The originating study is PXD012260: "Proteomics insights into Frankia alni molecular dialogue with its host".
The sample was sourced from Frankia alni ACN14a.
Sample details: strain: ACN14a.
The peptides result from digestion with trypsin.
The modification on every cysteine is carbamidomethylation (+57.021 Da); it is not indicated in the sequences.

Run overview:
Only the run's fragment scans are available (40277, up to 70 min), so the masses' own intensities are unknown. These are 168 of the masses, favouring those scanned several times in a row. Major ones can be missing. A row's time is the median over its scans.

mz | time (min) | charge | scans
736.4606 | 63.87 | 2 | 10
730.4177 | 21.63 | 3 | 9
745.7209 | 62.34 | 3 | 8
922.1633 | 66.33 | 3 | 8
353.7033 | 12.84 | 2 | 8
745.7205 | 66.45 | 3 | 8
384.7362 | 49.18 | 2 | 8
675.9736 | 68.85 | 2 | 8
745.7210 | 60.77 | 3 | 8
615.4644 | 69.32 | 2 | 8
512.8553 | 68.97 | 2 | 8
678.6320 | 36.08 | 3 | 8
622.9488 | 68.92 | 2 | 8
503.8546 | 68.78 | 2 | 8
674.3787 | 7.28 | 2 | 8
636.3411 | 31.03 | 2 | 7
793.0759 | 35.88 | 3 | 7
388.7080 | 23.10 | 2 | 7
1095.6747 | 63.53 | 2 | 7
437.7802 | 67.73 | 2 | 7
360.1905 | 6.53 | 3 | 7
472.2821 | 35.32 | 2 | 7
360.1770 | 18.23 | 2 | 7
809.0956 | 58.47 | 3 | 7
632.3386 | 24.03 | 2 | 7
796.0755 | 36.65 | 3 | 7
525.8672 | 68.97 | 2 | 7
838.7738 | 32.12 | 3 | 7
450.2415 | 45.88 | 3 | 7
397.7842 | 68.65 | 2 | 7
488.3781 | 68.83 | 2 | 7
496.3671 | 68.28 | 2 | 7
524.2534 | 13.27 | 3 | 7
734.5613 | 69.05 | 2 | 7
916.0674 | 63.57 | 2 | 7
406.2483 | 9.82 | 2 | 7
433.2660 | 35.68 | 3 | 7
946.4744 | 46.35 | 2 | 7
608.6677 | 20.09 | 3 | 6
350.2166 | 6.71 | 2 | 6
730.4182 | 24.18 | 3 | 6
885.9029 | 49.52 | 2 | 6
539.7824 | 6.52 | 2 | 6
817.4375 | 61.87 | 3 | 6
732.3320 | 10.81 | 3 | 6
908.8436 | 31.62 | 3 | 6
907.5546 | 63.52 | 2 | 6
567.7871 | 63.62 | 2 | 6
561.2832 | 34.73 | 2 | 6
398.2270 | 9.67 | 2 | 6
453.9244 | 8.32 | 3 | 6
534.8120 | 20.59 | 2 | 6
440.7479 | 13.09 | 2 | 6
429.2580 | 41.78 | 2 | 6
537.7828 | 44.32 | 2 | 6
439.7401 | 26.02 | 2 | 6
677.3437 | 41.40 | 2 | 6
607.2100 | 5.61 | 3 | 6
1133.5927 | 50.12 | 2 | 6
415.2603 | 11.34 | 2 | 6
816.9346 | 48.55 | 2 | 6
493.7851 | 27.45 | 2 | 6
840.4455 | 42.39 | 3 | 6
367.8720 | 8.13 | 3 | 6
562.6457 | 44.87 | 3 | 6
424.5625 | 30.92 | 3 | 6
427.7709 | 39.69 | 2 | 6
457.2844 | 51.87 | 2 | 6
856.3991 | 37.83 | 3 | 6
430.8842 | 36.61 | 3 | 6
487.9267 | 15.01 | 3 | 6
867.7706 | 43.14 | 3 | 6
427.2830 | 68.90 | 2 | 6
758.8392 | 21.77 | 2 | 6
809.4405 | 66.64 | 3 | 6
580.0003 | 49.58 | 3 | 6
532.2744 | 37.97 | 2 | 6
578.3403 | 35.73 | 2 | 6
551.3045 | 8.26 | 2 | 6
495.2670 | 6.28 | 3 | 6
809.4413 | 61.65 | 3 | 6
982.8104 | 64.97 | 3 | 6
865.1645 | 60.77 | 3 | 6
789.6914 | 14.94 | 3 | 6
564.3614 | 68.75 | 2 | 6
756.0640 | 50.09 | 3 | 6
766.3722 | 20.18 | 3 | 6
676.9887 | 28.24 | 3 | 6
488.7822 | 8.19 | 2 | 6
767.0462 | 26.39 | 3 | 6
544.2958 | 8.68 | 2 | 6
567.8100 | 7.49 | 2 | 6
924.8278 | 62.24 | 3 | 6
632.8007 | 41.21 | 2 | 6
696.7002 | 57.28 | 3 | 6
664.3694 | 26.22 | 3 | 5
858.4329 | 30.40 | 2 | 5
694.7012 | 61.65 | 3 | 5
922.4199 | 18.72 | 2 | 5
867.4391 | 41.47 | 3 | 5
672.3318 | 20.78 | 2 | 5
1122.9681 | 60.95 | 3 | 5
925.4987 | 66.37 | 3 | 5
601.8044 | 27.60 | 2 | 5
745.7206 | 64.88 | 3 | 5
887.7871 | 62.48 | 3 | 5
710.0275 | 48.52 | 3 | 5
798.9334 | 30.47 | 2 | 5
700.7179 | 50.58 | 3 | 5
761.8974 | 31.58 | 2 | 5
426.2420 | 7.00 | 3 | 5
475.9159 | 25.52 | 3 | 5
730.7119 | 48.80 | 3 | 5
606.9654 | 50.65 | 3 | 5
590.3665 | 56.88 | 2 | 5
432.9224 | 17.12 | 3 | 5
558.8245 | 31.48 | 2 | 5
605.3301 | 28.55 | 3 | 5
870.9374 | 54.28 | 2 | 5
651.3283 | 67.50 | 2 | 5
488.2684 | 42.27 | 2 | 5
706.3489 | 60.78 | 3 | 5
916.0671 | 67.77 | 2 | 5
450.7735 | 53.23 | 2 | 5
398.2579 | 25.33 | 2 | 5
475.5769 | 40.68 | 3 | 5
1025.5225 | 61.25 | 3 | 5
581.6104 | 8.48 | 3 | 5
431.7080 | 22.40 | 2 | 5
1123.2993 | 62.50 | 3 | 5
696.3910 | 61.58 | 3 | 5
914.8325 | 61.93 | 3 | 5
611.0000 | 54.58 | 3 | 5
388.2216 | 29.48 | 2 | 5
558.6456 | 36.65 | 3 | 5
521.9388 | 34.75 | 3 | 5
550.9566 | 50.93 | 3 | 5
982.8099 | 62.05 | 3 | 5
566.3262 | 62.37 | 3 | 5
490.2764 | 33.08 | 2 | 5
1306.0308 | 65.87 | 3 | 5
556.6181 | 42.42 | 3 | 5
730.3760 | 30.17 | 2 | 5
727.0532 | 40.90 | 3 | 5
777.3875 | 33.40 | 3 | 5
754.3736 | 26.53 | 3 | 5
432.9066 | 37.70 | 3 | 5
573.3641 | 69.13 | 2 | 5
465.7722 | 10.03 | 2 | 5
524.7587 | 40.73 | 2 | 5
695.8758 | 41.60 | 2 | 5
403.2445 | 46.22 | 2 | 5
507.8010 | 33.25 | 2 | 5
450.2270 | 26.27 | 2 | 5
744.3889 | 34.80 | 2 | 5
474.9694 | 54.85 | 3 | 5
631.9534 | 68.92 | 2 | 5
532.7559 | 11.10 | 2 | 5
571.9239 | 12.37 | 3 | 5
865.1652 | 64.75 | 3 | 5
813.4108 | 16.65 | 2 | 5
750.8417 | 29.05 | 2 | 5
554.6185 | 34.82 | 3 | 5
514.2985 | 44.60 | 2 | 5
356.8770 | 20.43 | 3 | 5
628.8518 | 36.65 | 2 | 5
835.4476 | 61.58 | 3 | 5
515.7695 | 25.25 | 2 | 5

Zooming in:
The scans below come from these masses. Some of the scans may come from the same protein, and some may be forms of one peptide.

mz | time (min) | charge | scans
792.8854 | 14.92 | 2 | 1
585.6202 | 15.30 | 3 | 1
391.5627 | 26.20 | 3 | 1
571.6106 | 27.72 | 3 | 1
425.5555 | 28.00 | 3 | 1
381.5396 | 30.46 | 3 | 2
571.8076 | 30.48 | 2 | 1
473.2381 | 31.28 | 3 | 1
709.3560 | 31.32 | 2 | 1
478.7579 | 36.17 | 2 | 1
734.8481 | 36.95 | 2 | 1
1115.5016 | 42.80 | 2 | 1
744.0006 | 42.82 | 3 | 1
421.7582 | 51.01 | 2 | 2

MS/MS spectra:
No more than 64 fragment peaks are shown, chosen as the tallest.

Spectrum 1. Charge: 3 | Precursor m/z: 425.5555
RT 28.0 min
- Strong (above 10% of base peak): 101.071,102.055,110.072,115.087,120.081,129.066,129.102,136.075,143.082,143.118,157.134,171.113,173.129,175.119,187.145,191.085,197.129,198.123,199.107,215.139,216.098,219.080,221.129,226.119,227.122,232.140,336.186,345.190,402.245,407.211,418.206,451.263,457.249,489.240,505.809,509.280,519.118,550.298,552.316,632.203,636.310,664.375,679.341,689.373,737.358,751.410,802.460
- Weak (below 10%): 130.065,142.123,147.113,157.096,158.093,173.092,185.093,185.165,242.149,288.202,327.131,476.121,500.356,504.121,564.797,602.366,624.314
Matched peaks: 101.071: a2; 175.119: y1; 689.373: y5; 129.066: b2; 552.316: y4; 110.072: imm H; 102.055: imm E; 509.280: y8++; 802.460: y6; 136.075: imm Y; 345.190: y5++; 451.263: y3; 457.249: y7-NH3++; 336.186: y5-H2O++; 564.797: y9-H2O++; 327.131: b4-H2O; 288.202: y2; 158.093: y1-NH3
Sequence: GAESQIHTYLR 0.99
Source protein: Uncharacterized protein (FRAAL4496, Q0RH93)

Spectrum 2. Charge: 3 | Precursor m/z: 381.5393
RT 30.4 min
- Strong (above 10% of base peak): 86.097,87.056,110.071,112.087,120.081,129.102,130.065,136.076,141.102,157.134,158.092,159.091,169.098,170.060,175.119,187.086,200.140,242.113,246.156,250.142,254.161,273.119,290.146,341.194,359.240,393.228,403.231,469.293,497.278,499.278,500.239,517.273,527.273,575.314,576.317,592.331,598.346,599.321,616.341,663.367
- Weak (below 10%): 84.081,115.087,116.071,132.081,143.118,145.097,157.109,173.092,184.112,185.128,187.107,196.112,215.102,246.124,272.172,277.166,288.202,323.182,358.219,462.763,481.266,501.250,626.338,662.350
Matched peaks: 175.119: y1; 527.273: b4; 86.097: imm L/I; 517.273: y4; 499.278: a4; 159.091: imm W; 254.161: b2; 403.231: y3; 341.194: b3; 290.146: y2; 598.346: a5; 112.087: imm R-NH3; 158.092: y1-NH3; 616.341: y5; 273.119: y2-NH3; 599.321: y5-NH3; 87.056: imm N; 626.338: b5; 323.182: b3-H2O; 157.109: y1-H2O
Sequence: RPSWVNLDR 0.99
Source protein: PemK-like protein (FRAAL0833, Q0RSG1)

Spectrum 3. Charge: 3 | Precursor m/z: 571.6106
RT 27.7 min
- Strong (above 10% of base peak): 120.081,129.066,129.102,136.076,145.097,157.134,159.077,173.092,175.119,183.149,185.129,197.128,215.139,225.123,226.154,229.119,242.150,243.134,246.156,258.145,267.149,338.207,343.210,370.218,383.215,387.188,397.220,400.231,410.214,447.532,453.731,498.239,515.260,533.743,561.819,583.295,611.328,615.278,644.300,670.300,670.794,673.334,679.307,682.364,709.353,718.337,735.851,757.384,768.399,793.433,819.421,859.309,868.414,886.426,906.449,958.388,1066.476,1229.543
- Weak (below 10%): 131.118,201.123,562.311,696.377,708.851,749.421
Matched peaks: 215.139: a2; 670.794: y11-NH3++; 383.215: y3; 175.119: y1; 615.278: y10++; 682.364: y6; 243.134: b2; 242.150: internal IQ; 670.300: y11-H2O++; 157.134: internal AL-CO; 906.449: y8; 735.851: y12++; 136.076: imm Y; 533.743: y9++; 611.328: y5; 1066.476: y9; 819.421: y7; 679.307: y11++; 225.123: b2-H2O; 185.129: internal AL; 410.214: y7++; 1229.543: y10; 498.239: y4; 453.731: y8++; 338.207: b3-H2O; 229.119: internal LD; 246.156: y2; 201.123: internal LD-CO
Sequence: EIIQYCSHALDHAR 0.99
Source protein: Uncharacterized protein (FRAAL4496, Q0RH93)
Probably co-isolated: TGVELEDGPAR, charge 2, m/z 572.28; its peaks: 159.077: b2; 258.145: b3; 343.210: y3; 387.188: b4; 400.231: y4; 515.260: y5; 644.300: y6; 757.384: y7; 886.426: y8

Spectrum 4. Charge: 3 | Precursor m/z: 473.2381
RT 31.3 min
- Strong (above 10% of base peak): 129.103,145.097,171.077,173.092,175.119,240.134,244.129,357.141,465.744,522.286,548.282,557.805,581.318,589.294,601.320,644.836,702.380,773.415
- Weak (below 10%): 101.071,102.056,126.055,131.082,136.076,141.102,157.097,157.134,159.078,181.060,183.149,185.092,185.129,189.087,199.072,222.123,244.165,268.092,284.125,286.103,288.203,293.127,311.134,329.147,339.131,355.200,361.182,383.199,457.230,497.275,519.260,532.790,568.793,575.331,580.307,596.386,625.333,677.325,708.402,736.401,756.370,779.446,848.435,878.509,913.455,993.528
Matched peaks: 465.744: y7++; 522.286: y8++; 601.320: y10++; 175.119: y1; 557.805: y9++; 548.282: y4; 644.836: y11++; 357.141: b4-H2O; 157.134: internal AL-CO; 457.230: y7-NH3++; 286.103: b3-H2O; 199.072: b2-H2O; 102.056: a1; 913.455: y7-NH3; 185.129: internal AL; 189.087: a2; 159.078: internal SA; 131.082: internal SA-CO; 756.370: internal PREPFE; 677.325: y5
Sequence: ESSALPREPFER 0.90
Source protein: PemK-like protein (FRAAL0833, Q0RSG1)

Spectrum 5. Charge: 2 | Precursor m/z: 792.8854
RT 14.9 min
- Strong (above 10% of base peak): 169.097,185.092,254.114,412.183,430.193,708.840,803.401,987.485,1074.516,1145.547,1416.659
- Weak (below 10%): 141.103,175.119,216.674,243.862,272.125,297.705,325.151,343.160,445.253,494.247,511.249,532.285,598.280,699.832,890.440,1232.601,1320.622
Matched peaks: 987.485: y11; 1074.516: y12; 708.840: y16++; 803.401: y9; 430.193: internal PSSAS; 169.097: b2; 1145.547: y13; 254.114: internal PSS-H2O; 185.092: internal PS; 1416.659: y16; 343.160: internal APSS; 272.125: internal PSS; 1232.601: y14; 175.119: y1; 598.280: b7; 699.832: y16-H2O++; 890.440: y10; 141.103: a2; 532.285: y6; 494.247: y11++; 511.249: b6; 445.253: y5
Sequence: PAPSSASPSPSSSGAAAR 0.99
Source protein: PemK-like protein (FRAAL0833, Q0RSG1)

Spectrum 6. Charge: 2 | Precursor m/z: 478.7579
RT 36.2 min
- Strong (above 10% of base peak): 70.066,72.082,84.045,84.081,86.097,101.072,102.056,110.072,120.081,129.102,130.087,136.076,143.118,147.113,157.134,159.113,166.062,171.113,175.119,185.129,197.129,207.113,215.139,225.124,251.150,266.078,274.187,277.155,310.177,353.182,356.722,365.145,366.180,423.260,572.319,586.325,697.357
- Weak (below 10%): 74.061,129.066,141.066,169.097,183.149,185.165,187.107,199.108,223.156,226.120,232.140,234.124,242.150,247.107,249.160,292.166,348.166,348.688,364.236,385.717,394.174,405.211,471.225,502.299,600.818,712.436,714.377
Matched peaks: 86.097: imm L/I; 310.177: y2; 101.072: imm Q; 136.076: imm Y; 147.113: y1; 353.182: b3-H2O; 129.102: y1-H2O; 215.139: a2; 586.325: y4; 84.045: imm E-H2O; 225.124: b2-H2O; 697.357: y5-NH3; 423.260: y3; 130.087: y1-NH3; 84.081: imm K-NH3; 102.056: a1; 714.377: y5; 292.166: y2-H2O; 405.211: internal LQY
Sequence: ELQYLYK 0.99
Source protein: Uncharacterized protein (FRAAL4496, Q0RH93)

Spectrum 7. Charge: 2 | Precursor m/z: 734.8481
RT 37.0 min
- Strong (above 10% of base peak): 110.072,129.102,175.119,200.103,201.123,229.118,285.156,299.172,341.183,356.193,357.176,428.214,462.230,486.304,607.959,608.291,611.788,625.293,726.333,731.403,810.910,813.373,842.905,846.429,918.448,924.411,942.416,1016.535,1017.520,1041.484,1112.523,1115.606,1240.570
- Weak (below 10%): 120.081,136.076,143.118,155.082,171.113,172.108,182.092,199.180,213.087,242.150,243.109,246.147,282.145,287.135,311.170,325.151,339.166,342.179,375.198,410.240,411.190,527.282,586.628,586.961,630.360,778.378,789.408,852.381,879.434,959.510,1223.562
Matched peaks: 942.416: y8; 201.123: a2; 357.176: b3; 1041.484: y9; 428.214: b4; 1112.523: y10; 813.373: y7; 229.118: b2; 175.119: y1; 200.103: internal QA; 611.788: y11-H2O++; 625.293: y5; 462.230: y4; 924.411: y8-H2O; 299.172: internal QAV; 1240.570: y11; 527.282: b5; 172.108: internal QA-CO; 171.113: internal AV; 143.118: internal AV-CO; 136.076: imm Y; 1223.562: y11-NH3; 339.166: b3-H2O; 242.150: internal IQ; 287.135: y2-NH3; 411.190: b4-NH3; 375.198: y3
Sequence: DIQAVESTYSAER 0.99
Source protein: Uncharacterized protein (FRAAL4496, Q0RH93)

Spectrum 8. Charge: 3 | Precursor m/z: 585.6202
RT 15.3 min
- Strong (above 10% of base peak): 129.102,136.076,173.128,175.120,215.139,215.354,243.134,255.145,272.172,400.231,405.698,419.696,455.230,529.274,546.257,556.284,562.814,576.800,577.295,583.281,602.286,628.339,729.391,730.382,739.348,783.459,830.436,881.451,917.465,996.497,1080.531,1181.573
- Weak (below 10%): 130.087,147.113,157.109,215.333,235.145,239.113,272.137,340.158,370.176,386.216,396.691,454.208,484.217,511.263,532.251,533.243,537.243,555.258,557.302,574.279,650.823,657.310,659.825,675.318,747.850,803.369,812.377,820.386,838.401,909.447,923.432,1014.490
Matched peaks: 529.274: y4; 628.339: y5; 729.391: y6; 175.120: y1; 215.139: a2; 917.465: y8; 400.231: y3; 136.076: imm Y; 830.436: y7; 272.172: y2; 243.134: b2; 255.145: y2-NH3; 1080.531: y9; 1181.573: y10; 419.696: b7++; 511.263: y4-H2O; 675.318: b6; 657.310: b6-H2O; 650.823: y11-H2O++; 555.258: b10-H2O++; 574.279: b5; 812.377: y14-H2O++; 532.251: y9-NH3++; 157.109: y1-H2O; 659.825: y11++; 239.113: internal HT; 820.386: b7-H2O; 747.850: y13-H2O++; 454.208: b8-H2O++
Sequence: LEGHHTYSTTVEQPR 0.99
Source protein: DUF6879 domain-containing protein (FRAAL6348, Q0RC57)

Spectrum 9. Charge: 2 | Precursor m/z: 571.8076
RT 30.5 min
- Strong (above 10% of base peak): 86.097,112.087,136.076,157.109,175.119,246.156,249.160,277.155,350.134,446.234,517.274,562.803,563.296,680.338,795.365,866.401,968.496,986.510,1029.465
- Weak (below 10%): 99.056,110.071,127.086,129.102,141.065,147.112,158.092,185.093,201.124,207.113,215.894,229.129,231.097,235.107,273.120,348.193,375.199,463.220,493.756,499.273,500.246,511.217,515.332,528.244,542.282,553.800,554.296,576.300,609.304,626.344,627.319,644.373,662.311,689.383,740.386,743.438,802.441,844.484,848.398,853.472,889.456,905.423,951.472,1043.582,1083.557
Same neutral mass as scan 2, in a different charge state and at about the same time. Recurring here: that scan's b5, y1 and y4.
Matched peaks: 175.119: y1; 86.097: imm L/I; 563.296: parent-NH3++; 968.496: b8; 517.274: y4; 562.803: parent-H2O++; 157.109: y1-H2O; 986.510: y8; 112.087: imm R-NH3; 951.472: b8-NH3; 158.092: y1-NH3; 740.386: b6; 626.344: b5; 273.120: y2-NH3; 889.456: y7; 493.756: y8++; 500.246: y4-NH3; 853.472: b7
Sequence: RPSWVNLDR 0.99
Source protein: PemK-like protein (FRAAL0833, Q0RSG1)
Probably co-isolated: LYADYAAEAR, charge 2, m/z 571.78; its peaks: 246.156: y2; 277.155: b2; 348.193: b3; 375.199: y3; 446.234: y4; 463.220: b4; 680.338: y6; 795.365: y7; 866.401: y8; 1029.465: y9

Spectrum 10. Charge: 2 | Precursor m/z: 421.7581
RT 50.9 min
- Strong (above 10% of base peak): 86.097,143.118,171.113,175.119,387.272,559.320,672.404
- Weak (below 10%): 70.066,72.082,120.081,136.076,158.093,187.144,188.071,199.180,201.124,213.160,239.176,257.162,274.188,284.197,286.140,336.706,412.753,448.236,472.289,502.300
Matched peaks: 86.097: imm L/I; 143.118: a2; 559.320: y5; 171.113: b2; 672.404: y6; 387.272: y3; 175.119: y1; 502.300: y4; 286.140: internal LGD; 72.082: imm V; 274.188: y2; 257.162: y2-NH3; 284.197: b3; 412.753: parent-H2O++; 336.706: y6++; 158.093: y1-NH3; 213.160: internal LV
Sequence: GLLGDLVR 0.99
Source protein: PemK-like protein (FRAAL0833, Q0RSG1)

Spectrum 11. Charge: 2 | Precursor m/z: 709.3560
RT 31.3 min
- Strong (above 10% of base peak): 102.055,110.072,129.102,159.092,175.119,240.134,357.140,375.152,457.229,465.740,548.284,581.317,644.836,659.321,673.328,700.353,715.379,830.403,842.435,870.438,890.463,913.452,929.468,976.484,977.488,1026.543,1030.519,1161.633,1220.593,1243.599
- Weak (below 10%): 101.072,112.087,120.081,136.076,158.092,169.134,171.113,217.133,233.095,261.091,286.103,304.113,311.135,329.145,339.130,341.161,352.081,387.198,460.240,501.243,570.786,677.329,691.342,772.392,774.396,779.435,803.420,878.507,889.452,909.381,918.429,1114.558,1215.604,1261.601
The same neutral mass as scan 4, at another charge and at about the same time. Recurring here: that scan's y1, y4, y5, y7++ and y11++.
Matched peaks: 175.119: y1; 700.353: parent-H2O++; 913.452: y7-NH3; 548.284: y4; 644.836: y11++; 659.321: y5-H2O; 870.438: b8; 1243.599: b11; 357.140: b4-H2O; 375.152: b4; 842.435: a8; 102.055: a1; 1026.543: y8-NH3; 457.229: y7-NH3++; 465.740: y7++; 286.103: b3-H2O; 1215.604: a11; 120.081: imm F; 112.087: imm R-NH3; 1114.558: b10; 158.092: y1-NH3; 677.329: y5; 304.113: b3
Sequence: ESSALPREPFER 0.99
Source protein: PemK-like protein (FRAAL0833, Q0RSG1)
Probably co-isolated: MEQTVDTLNPDR, charge 2, m/z 709.83; its peaks: 261.091: b2; 387.198: y3; 501.243: y4; 715.379: y6; 830.403: y7; 918.429: b8; 929.468: y8; 1030.519: y9

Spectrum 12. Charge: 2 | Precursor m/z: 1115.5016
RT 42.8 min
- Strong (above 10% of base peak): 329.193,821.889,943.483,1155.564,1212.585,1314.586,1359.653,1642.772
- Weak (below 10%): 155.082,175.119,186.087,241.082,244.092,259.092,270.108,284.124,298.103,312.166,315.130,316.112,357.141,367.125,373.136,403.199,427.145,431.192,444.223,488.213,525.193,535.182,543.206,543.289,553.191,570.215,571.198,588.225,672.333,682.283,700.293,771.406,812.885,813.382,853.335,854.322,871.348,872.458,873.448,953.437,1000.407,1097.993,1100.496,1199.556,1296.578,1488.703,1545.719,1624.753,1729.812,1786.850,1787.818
Matched peaks: 329.193: y3; 1642.772: y16; 1212.585: y12; 1359.653: y13; 821.889: y16++; 1155.564: y11; 943.483: y9; 672.333: y6; 284.124: internal PGE; 444.223: y4; 175.119: y1; 543.289: y5; 186.087: b2; 771.406: y7; 431.192: internal PGEF; 315.130: b3; 1545.719: y15; 570.215: b6-H2O; 571.198: b6-NH3; 588.225: b6; 298.103: b3-NH3; 854.322: b9-NH3; 244.092: internal NE; 1488.703: y14; 871.348: b9; 155.082: internal PG; 853.335: b9-H2O; 1000.407: b10-H2O; 488.213: internal PGEFG; 813.382: y16-NH3++; 312.166: y3-NH3; 259.092: internal EE; 270.108: internal GPD; 1624.753: y16-H2O; 373.136: internal NEE; 427.145: b4-NH3; 241.082: internal EE-H2O; 1729.812: y17; 812.885: y16-H2O++; 316.112: internal EEG
Sequence: ANEEGSPGEFGPDATVEVDPGR 0.99
Source protein: PemK-like protein (FRAAL0833, Q0RSG1)

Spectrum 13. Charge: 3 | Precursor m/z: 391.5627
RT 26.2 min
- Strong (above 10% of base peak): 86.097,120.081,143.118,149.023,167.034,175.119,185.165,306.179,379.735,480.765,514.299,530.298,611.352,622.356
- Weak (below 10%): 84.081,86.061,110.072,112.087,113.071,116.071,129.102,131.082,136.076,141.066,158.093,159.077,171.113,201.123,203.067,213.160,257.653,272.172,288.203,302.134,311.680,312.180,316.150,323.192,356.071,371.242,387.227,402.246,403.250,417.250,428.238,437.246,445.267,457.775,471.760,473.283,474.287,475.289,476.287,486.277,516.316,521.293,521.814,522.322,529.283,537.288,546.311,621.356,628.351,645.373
Matched peaks: 86.097: imm L/I; 480.765: y9++; 185.165: a2; 379.735: y7++; 175.119: y1; 530.298: y10++; 529.283: y5-NH3; 316.150: internal SDL; 546.311: y5; 213.160: b2; 112.087: imm R-NH3; 645.373: y6; 521.293: y10-H2O++; 437.246: y8++; 323.192: y6++; 628.351: y6-NH3; 445.267: y4; 158.093: y1-NH3; 428.238: y4-NH3; 471.760: y9-H2O++; 302.134: internal VSD
Sequence: IVSDLVTGGRR 0.99
Source protein: PemK-like protein (FRAAL0833, Q0RSG1)

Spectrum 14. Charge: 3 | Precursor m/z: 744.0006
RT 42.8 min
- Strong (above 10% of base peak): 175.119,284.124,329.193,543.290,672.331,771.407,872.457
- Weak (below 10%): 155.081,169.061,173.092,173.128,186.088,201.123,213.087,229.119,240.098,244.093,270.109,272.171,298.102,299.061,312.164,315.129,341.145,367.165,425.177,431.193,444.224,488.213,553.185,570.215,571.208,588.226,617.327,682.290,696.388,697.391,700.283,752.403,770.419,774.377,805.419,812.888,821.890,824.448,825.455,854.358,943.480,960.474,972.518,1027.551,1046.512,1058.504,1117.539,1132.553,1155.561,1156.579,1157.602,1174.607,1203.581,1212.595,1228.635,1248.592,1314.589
The same neutral mass as scan 12, in a different charge state and at about the same time. The peaks in common include scan 12's y4, y5, y6, y7, y9, y11, y12 and y16++.
Matched peaks: 329.193: y3; 672.331: y6; 771.407: y7; 284.124: internal PGE; 175.119: y1; 543.290: y5; 872.457: y8; 173.128: internal TV-CO; 213.087: internal PD; 444.224: y4; 186.088: b2; 1155.561: y11; 943.480: y9; 201.123: internal TV; 1212.595: y12; 270.109: internal GPD; 570.215: b6-H2O; 588.226: b6; 155.081: internal PG; 431.193: internal PGEF; 244.093: internal NE; 488.213: internal PGEFG; 821.890: y16++; 341.145: internal GPDA; 312.164: y3-NH3; 315.129: b3; 812.888: y16-H2O++; 298.102: b3-NH3; 169.061: b2-NH3; 173.092: internal AT; 229.119: internal VE; 571.208: b6-NH3; 1058.504: y10
Sequence: ANEEGSPGEFGPDATVEVDPGR 0.99
Source protein: PemK-like protein (FRAAL0833, Q0RSG1)

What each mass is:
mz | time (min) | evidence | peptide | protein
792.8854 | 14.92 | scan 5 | PAPSSASPSPSSSGAAAR | PemK-like protein (Q0RSG1)
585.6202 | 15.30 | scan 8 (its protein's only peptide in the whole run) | LEGHHTYSTTVEQPR | DUF6879 domain-containing protein (Q0RC57) (rests on one peptide)
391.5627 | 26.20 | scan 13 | IVSDLVTGGRR | PemK-like protein (Q0RSG1)
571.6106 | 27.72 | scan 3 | EIIQYCSHALDHAR | Uncharacterized protein (Q0RH93)
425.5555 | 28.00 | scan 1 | GAESQIHTYLR | Uncharacterized protein (Q0RH93)
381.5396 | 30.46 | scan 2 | RPSWVNLDR | PemK-like protein (Q0RSG1)
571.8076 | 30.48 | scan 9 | RPSWVNLDR | PemK-like protein (Q0RSG1)
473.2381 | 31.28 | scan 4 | ESSALPREPFER | PemK-like protein (Q0RSG1)
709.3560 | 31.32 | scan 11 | ESSALPREPFER | PemK-like protein (Q0RSG1)
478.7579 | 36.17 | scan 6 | ELQYLYK | Uncharacterized protein (Q0RH93)
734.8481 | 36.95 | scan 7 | DIQAVESTYSAER | Uncharacterized protein (Q0RH93)
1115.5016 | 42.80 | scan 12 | ANEEGSPGEFGPDATVEVDPGR | PemK-like protein (Q0RSG1)
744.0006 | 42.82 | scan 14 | ANEEGSPGEFGPDATVEVDPGR | PemK-like protein (Q0RSG1)
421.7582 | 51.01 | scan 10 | GLLGDLVR | PemK-like protein (Q0RSG1)

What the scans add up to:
- Scans 1, 3, 6 and 7: 4 peptides of Uncharacterized protein (FRAAL4496, Q0RH93). These scans cover residues 143-153, 190-196, 340-353 and 367-379 of its 510 residues.
- Scans 2, 4, 5, 9, 10, 11, 12, 13 and 14: 6 peptides of PemK-like protein (FRAAL0833, Q0RSG1). These scans cover residues 2-20, 46-63, 76-97, 177-185 and 197-208 of its 220 residues.